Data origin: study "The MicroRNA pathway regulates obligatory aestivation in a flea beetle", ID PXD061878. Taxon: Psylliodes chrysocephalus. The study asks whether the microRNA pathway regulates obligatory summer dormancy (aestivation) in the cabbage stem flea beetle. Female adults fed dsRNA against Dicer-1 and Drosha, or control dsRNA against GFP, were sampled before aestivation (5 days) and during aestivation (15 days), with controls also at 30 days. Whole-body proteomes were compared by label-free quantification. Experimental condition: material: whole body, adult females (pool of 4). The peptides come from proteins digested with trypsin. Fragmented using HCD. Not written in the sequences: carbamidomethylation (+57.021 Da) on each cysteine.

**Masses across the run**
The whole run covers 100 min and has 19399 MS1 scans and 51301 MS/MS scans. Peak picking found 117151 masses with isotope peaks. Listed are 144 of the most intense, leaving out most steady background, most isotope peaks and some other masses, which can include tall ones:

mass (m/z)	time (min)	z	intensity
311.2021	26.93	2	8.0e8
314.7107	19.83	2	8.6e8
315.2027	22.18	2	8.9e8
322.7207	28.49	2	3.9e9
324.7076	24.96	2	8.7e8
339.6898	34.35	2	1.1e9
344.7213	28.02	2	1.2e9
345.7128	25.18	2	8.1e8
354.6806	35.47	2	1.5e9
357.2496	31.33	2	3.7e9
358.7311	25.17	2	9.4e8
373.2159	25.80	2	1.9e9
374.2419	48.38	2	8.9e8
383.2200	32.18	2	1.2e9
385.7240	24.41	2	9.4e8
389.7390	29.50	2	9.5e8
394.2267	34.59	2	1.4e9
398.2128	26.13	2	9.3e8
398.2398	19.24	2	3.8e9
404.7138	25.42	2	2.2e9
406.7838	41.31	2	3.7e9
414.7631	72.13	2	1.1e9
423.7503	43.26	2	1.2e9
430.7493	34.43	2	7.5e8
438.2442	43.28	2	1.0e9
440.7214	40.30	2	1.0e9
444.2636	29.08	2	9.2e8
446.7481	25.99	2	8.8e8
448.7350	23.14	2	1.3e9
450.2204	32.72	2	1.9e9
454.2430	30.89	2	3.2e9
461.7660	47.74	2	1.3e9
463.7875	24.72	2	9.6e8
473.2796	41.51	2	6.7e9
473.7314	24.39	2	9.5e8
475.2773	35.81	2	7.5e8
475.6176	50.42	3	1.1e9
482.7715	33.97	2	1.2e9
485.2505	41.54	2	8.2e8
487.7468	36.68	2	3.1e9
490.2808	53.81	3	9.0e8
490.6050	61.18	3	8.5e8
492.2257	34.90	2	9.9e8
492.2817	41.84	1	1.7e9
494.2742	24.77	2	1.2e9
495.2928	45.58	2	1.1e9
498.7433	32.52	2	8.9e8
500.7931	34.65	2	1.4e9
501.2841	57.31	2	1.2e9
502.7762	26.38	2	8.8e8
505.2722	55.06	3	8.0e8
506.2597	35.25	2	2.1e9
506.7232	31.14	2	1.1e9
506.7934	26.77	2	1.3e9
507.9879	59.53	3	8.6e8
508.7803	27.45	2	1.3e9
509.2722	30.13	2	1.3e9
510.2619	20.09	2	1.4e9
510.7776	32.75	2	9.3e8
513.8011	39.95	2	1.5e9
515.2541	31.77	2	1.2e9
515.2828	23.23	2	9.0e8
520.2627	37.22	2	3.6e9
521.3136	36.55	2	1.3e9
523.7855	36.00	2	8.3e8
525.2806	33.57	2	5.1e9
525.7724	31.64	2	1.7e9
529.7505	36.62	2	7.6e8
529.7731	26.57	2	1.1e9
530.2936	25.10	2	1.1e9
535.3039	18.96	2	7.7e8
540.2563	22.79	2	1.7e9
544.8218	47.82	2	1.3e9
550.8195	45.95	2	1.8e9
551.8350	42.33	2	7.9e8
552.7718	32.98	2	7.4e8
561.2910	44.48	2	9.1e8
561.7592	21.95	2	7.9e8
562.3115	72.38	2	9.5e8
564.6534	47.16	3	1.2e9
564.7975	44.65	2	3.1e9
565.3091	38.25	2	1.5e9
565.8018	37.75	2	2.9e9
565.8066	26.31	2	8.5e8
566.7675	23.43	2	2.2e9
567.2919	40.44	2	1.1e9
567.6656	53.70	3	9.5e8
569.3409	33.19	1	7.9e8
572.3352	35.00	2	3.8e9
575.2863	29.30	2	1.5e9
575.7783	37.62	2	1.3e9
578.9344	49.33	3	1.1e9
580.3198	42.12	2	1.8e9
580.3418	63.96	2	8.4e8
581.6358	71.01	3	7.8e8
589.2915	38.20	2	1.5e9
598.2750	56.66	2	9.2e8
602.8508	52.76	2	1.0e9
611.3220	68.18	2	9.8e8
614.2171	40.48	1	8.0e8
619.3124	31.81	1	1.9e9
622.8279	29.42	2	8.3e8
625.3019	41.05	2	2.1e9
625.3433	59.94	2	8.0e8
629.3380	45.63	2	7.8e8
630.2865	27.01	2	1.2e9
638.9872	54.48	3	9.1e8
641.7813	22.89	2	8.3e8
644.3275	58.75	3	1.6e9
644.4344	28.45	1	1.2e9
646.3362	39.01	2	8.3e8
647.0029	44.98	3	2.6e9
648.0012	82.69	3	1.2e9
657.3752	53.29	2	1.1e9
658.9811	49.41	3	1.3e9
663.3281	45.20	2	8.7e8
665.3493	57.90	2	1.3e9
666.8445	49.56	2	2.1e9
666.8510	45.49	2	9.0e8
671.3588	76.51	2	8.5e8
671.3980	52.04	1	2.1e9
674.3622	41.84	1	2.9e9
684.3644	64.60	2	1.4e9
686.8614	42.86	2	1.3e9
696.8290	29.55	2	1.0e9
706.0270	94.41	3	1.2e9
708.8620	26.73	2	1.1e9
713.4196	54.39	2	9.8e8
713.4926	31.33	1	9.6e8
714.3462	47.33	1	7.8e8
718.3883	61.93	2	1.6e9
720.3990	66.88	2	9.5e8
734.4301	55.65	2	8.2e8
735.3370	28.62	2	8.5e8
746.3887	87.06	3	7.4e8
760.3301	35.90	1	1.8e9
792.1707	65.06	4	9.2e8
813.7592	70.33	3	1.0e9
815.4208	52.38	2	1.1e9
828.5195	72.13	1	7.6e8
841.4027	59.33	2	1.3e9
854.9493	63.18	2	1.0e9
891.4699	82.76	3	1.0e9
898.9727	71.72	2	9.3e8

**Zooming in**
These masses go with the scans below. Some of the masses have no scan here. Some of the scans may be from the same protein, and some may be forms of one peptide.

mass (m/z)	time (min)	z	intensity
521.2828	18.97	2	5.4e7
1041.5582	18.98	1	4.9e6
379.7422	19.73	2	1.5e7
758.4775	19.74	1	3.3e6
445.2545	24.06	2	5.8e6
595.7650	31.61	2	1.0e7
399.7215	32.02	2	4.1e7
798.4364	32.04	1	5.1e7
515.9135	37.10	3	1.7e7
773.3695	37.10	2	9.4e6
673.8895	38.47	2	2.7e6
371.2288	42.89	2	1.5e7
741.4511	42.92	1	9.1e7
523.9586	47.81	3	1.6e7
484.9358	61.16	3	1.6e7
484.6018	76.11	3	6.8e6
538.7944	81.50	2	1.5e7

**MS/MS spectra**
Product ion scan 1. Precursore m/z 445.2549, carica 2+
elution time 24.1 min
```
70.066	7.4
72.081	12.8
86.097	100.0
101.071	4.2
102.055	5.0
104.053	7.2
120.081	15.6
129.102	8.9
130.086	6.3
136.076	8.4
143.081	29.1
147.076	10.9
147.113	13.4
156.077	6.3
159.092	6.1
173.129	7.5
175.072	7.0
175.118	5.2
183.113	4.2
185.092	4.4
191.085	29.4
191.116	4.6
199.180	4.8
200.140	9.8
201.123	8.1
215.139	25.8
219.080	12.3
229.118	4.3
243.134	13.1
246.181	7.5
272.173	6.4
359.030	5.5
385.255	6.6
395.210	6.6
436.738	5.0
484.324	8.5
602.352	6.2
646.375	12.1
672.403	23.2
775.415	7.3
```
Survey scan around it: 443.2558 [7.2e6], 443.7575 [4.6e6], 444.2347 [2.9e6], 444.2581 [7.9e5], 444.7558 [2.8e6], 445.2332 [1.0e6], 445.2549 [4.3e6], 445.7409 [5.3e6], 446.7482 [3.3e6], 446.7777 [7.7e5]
Sequence: SSIENIVK
Certainty: strong, 85%
Runners-up: -
Protein: a variant or close relative of Uncharacterized protein (PSYICH_LOCUS15705, A0A9P0D7K9)
Peak labels:
72.081 → immonium V
86.097 → immonium L/I
102.055 → immonium E
129.102 → y1-H2O
130.086 → y1-NH3
147.076 → a2
147.113 → y1
175.072 → b2
246.181 → y2
436.738 → parent-NH3^2+
602.352 → y5

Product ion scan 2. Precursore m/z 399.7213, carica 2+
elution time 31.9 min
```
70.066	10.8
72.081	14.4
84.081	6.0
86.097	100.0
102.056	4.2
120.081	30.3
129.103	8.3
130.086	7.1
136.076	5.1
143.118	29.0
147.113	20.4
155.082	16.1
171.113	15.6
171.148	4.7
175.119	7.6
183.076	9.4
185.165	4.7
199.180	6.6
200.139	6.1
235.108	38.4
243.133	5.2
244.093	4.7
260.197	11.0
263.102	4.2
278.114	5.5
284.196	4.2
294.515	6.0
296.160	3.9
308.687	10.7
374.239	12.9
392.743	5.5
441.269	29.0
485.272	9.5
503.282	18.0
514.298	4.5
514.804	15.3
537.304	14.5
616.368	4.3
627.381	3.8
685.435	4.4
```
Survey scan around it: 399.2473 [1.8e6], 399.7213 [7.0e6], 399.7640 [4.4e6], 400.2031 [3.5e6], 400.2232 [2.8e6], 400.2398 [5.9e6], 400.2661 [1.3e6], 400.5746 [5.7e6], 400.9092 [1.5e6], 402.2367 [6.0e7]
Sequence: (-17.03)-QALENIK
Certainty: very strong, 99%
Runners-up: -
Protein: Uncharacterized protein (PSYICH_LOCUS15705, A0A9P0D7K9)
Peak labels:
84.081 → immonium K-NH3
86.097 → immonium L/I
102.056 → immonium E
129.103 → y1-H2O
130.086 → y1-NH3
147.113 → y1
155.082 → a2
183.076 → b2
243.133 → internal LE
244.093 → internal EN
260.197 → y2
296.160 → b3
308.687 → y5^2+
374.239 → y3
485.272 → y4-H2O
503.282 → y4
616.368 → y5

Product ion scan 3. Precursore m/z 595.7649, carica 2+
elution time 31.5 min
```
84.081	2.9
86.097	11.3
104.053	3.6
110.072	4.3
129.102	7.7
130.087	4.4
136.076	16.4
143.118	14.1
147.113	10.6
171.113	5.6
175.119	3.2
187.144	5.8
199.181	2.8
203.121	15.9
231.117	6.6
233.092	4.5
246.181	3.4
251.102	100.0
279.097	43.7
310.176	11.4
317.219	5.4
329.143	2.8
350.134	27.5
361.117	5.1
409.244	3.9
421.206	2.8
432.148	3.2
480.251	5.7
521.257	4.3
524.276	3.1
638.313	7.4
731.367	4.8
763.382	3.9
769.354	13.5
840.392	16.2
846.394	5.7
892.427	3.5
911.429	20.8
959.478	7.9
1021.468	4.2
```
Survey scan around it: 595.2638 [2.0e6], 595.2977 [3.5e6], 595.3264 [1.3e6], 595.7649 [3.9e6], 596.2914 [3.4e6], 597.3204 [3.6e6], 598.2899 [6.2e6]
Sequence: DYAAMNDVYK as its M+1 isotope
Certainty: very strong, 99%
Runners-up: -
Protein: Uncharacterized protein (PSYICH_LOCUS15705, A0A9P0D7K9)
Peak labels:
84.081 → immonium K-NH3
104.053 → immonium M
129.102 → y1-H2O
130.087 → y1-NH3
136.076 → immonium Y
147.113 → y1
251.102 → a2
279.097 → b2
310.176 → y2
329.143 → internal NDV
350.134 → b3
361.117 → internal MND
409.244 → y3
524.276 → y4
638.313 → y5
769.354 → y6
840.392 → y7
911.429 → y8

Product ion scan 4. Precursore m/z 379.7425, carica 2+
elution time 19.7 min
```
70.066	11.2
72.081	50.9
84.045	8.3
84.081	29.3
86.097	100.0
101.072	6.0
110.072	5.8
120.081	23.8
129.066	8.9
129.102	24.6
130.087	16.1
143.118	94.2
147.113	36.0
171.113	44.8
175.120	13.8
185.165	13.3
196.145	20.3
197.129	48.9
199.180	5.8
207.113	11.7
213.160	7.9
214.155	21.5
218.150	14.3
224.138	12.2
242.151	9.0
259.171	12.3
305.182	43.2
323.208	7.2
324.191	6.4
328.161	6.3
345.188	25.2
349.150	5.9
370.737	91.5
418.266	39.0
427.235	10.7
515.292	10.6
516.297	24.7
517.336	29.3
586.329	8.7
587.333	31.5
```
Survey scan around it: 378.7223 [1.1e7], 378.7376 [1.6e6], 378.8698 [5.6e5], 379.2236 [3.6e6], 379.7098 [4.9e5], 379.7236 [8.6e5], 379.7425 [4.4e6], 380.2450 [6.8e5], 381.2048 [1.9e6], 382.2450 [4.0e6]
Sequence: QIVLSAK
Certainty: very strong, 99%
Runners-up: -
Protein: Uncharacterized protein (PSYICH_LOCUS15705, A0A9P0D7K9)
Peak labels:
72.081 → immonium V
84.045 → immonium Q-NH3
84.081 → immonium K-NH3
86.097 → immonium L/I
101.072 → a1
129.102 → y1-H2O
130.087 → y1-NH3
147.113 → y1
185.165 → internal IV-CO
213.160 → internal IV
214.155 → a2
218.150 → y2
224.138 → b2-H2O
242.151 → b2
259.171 → y5^2+
305.182 → y3
323.208 → b3-H2O
324.191 → b3-NH3
370.737 → parent-H2O^2+
418.266 → y4
517.336 → y5

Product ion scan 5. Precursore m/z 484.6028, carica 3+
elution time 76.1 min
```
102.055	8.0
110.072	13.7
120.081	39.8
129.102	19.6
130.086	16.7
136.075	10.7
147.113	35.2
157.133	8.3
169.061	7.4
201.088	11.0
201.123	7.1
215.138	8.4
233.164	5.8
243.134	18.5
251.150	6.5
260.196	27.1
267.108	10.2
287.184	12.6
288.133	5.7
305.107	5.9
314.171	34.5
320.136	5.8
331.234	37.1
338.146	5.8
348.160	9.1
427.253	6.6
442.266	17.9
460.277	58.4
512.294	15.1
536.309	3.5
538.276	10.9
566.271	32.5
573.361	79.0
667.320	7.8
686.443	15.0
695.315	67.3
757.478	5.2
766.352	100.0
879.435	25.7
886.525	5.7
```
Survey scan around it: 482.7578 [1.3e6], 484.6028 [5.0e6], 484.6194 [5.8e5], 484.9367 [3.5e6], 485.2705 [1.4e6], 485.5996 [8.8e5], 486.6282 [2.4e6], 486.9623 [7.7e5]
Sequence: ETVSSYVIEILAK
Certainty: very weak, 25%
Runners-up: ETVSSYVIIELAK [very weak, 20%]
Protein: Uncharacterized protein (PSYICH_LOCUS1882, A0A9P0CHX9), if the peptide is right
Peak labels, assuming the first:
102.055 → a1
129.102 → y1-H2O
130.086 → y1-NH3
136.075 → immonium Y
147.113 → y1
201.123 → y2-NH3
215.138 → internal IE-CO
243.134 → internal IE
287.184 → y5^2+
331.234 → y3
427.253 → internal EILA
573.361 → y5
686.443 → y6
766.352 → b7
879.435 → b8

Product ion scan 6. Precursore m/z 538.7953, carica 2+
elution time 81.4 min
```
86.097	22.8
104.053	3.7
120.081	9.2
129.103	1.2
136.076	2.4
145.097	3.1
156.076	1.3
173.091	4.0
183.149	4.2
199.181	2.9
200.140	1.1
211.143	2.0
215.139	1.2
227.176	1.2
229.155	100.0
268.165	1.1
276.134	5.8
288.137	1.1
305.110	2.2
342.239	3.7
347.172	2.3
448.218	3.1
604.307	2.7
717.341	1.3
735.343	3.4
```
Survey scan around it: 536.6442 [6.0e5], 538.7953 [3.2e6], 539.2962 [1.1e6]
Sequence: TAFQVGMLPL
Certainty: very strong, 99%
Runners-up: -
Protein: Uncharacterized protein (PSYICH_LOCUS15705, A0A9P0D7K9)
Peak labels:
86.097 → immonium L/I
104.053 → immonium M
120.081 → immonium F
145.097 → a2
173.091 → b2
211.143 → y2-H2O
229.155 → y2
276.134 → internal FQ
288.137 → internal VGM
342.239 → y3
347.172 → internal AFQ
448.218 → b4
604.307 → b6
717.341 → b7-H2O
735.343 → b7

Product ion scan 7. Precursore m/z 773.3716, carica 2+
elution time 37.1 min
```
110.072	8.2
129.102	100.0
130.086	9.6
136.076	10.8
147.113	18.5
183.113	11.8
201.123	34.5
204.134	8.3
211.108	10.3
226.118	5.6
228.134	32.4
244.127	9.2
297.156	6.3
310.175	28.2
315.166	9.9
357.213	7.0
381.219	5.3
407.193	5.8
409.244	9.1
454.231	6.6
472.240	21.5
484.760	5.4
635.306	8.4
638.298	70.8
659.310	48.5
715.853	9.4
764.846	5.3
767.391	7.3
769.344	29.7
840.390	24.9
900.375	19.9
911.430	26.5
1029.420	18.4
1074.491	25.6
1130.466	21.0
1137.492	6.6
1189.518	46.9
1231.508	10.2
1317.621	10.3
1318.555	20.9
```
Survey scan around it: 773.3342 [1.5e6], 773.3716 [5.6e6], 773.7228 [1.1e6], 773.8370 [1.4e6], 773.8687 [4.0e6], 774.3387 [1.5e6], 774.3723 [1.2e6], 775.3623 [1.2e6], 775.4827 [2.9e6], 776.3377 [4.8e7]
Sequence: DIKDYAAMNDVYK
Certainty: strong, 90%
Runners-up: -
Protein: Uncharacterized protein (PSYICH_LOCUS15705, A0A9P0D7K9)
Peak labels:
129.102 → y1-H2O
130.086 → y1-NH3
136.076 → immonium Y
147.113 → y1
201.123 → a2
211.108 → b2-H2O
244.127 → internal KD
310.175 → y2
357.213 → b3
407.193 → internal KDY
409.244 → y3
454.231 → b4-H2O
472.240 → b4
635.306 → b5
659.310 → y11^2+
715.853 → y12^2+
764.846 → parent-NH3^2+
840.390 → y7
911.430 → y8
1074.491 → y9
1137.492 → b10
1189.518 → y10
1317.621 → y11
Probably co-isolated: LNSTTEMMPCSFK, 2+, precursor 773.34. Ions: b2 228.134, b3 315.166, y5 638.298, y7 900.375, y8 1029.420, y9 1130.466, y10 1231.508, y11 1318.555

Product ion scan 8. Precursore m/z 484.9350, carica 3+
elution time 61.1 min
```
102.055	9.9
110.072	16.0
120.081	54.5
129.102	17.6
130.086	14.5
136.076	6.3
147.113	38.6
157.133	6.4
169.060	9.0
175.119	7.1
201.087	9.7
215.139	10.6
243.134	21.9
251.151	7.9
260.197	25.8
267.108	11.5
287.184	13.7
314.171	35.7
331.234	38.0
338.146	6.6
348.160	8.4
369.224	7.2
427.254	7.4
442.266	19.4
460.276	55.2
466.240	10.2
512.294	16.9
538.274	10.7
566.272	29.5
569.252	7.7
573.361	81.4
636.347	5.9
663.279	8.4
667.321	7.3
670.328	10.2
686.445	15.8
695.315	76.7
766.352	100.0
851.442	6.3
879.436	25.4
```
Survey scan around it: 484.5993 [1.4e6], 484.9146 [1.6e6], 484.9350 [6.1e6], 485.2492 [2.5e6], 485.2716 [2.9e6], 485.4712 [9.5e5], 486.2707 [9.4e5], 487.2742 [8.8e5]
Sequence: ETVSSYVIIELAK as its M+1 isotope
Certainty: very weak, 30%
Runners-up: ETVSSYVIEILAK as its M+1 isotope [very weak, 30%]
Peak labels, assuming the first:
102.055 → a1
129.102 → y1-H2O
130.086 → y1-NH3
136.076 → immonium Y
147.113 → y1
215.139 → internal IE-CO
243.134 → internal IE
287.184 → y5^2+
314.171 → internal ELA
331.234 → y3
427.254 → internal IELA
442.266 → y4-H2O
460.276 → y4
573.361 → y5
686.445 → y6

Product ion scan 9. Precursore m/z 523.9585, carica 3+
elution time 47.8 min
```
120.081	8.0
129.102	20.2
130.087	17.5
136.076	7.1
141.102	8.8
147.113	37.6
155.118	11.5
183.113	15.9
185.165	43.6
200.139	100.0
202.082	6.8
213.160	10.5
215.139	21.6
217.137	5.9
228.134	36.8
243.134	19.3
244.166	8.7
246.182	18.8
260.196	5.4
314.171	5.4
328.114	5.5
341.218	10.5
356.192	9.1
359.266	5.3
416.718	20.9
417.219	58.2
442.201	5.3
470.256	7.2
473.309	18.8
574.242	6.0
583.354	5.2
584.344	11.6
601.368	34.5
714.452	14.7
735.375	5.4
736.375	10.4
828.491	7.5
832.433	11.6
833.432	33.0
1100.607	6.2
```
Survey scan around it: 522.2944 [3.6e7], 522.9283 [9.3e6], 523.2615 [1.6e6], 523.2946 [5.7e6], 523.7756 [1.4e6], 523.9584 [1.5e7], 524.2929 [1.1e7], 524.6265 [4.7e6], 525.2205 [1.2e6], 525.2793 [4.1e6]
Sequence: NILEAGGSNIQNIVK
Certainty: very strong, 99%
Runners-up: -
Protein: Uncharacterized protein (PSYICH_LOCUS15705, A0A9P0D7K9)
Peak labels:
129.102 → y1-H2O
130.087 → y1-NH3
147.113 → y1
185.165 → internal IV-CO
200.139 → a2
202.082 → internal SN
213.160 → internal IV
215.139 → internal LE-CO
228.134 → b2
243.134 → internal LE
246.182 → y2
314.171 → internal LEA
341.218 → b3
356.192 → internal NIQ
359.266 → y3
470.256 → b4
473.309 → y4
584.344 → y5-NH3
601.368 → y5
714.452 → y6
828.491 → y7
1100.607 → y11

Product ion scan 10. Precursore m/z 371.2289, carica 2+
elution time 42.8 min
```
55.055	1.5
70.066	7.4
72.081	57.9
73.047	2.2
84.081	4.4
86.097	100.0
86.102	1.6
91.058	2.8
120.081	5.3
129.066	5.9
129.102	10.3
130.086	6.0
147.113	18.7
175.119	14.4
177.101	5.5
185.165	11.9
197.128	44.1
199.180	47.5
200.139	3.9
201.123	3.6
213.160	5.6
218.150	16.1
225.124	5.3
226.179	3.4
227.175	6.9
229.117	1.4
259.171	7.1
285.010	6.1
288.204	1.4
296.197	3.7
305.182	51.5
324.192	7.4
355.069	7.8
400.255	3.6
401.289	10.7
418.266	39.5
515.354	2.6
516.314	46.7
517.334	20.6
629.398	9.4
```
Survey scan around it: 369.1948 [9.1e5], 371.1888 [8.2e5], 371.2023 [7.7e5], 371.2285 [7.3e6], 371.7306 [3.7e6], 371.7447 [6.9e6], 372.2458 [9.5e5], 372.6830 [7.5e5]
Relative to scan 4, the neutral mass is about 17.03 Da lighter. Recurring here: that scan's y1, y2, y3, y4, y5 and y5^2+. Shifted by that mass: scan 4's b2 to 225.124.
Sequence: (-17.03)-QIVLSAK
Certainty: very strong, 99%
Runners-up: -
Protein: Uncharacterized protein (PSYICH_LOCUS15705, A0A9P0D7K9)
Peak labels:
72.081 → immonium V
84.081 → immonium K-NH3
86.097 → immonium L/I
129.102 → y1-H2O
130.086 → y1-NH3
147.113 → y1
185.165 → internal IV-CO
197.128 → a2
200.139 → y2-H2O
201.123 → y2-NH3
213.160 → internal IV
218.150 → y2
225.124 → b2
259.171 → y5^2+
296.197 → a3
305.182 → y3
324.192 → b3
400.255 → y4-H2O
418.266 → y4
517.334 → y5

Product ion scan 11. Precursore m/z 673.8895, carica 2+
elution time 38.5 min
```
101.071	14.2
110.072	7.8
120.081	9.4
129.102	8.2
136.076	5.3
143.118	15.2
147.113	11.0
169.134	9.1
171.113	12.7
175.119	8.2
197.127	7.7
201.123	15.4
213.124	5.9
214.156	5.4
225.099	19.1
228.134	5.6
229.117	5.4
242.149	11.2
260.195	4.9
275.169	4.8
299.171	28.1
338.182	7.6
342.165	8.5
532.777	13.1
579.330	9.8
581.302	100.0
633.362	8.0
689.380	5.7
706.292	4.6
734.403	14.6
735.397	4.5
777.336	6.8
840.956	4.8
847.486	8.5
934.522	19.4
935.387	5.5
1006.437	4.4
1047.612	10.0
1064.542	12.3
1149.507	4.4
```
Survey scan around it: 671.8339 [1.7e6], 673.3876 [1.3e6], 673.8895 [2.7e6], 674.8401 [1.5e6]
Sequence: QGILEFISAQIK
Certainty: very weak, 30%
Runners-up: -
Protein: Uncharacterized protein (PSYICH_LOCUS10595, A0A9P0GDR1), if the peptide is right
Peak labels:
101.071 → a1
120.081 → immonium F
129.102 → y1-H2O
147.113 → y1
260.195 → y2
299.171 → b3

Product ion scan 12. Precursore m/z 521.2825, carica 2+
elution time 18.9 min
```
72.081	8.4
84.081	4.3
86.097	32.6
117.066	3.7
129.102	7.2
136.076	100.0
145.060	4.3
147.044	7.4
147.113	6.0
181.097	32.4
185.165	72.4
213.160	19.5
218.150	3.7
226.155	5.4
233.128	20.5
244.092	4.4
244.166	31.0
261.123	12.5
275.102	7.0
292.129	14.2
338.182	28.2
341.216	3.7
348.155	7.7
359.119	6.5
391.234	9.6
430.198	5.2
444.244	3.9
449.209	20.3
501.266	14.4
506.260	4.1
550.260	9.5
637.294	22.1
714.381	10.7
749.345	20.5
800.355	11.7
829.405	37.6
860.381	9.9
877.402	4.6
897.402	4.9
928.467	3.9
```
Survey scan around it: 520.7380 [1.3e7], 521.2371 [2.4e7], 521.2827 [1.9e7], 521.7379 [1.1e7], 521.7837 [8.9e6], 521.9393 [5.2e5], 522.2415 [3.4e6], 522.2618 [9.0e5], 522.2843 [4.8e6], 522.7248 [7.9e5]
Sequence: LVDGGVGPEAK
Certainty: very strong, 99%
Runners-up: -
Protein: Uncharacterized protein (PSYICH_LOCUS15705, A0A9P0D7K9)
Peak labels:
72.081 → immonium V
84.081 → immonium K-NH3
86.097 → immonium L/I
129.102 → y1-H2O
147.113 → y1
185.165 → a2
213.160 → b2
218.150 → y2
444.244 → y4
501.266 → y5
714.381 → y8
829.405 → y9
928.467 → y10

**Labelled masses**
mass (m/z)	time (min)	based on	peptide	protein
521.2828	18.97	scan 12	LVDGGVGPEAK	Uncharacterized protein (A0A9P0D7K9)
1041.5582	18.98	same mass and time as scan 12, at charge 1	LVDGGVGPEAK	Uncharacterized protein (A0A9P0D7K9)
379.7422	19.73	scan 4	QIVLSAK	Uncharacterized protein (A0A9P0D7K9)
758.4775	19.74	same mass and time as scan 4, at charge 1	QIVLSAK	Uncharacterized protein (A0A9P0D7K9)
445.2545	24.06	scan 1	SSIENIVK	a variant or close relative of Uncharacterized protein (A0A9P0D7K9)
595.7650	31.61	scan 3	DYAAMNDVYK as its M+1 isotope	Uncharacterized protein (A0A9P0D7K9)
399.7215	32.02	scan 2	(-17.03)-QALENIK	Uncharacterized protein (A0A9P0D7K9)
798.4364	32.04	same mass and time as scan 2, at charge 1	(-17.03)-QALENIK	Uncharacterized protein (A0A9P0D7K9)
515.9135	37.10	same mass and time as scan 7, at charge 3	DIKDYAAMNDVYK	Uncharacterized protein (A0A9P0D7K9)
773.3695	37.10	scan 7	DIKDYAAMNDVYK	Uncharacterized protein (A0A9P0D7K9)
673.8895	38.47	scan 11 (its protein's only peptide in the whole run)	QGILEFISAQIK (only a guess)	Uncharacterized protein (A0A9P0GDR1), if the peptide is right (rests on one peptide)
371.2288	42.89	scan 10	(-17.03)-QIVLSAK	Uncharacterized protein (A0A9P0D7K9)
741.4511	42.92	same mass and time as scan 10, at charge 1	(-17.03)-QIVLSAK	Uncharacterized protein (A0A9P0D7K9)
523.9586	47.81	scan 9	NILEAGGSNIQNIVK	Uncharacterized protein (A0A9P0D7K9)
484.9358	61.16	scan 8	ETVSSYVIIELAK as its M+1 isotope (only a guess)	-
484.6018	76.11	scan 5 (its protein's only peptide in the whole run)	ETVSSYVIEILAK (only a guess)	Uncharacterized protein (A0A9P0CHX9), if the peptide is right (rests on one peptide)
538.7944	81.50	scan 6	TAFQVGMLPL	Uncharacterized protein (A0A9P0D7K9)

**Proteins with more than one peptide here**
- Scans 1, 2, 3, 4, 6, 7, 9, 10 and 12: 8 peptides of Uncharacterized protein (PSYICH_LOCUS15705, A0A9P0D7K9) or of its close relatives.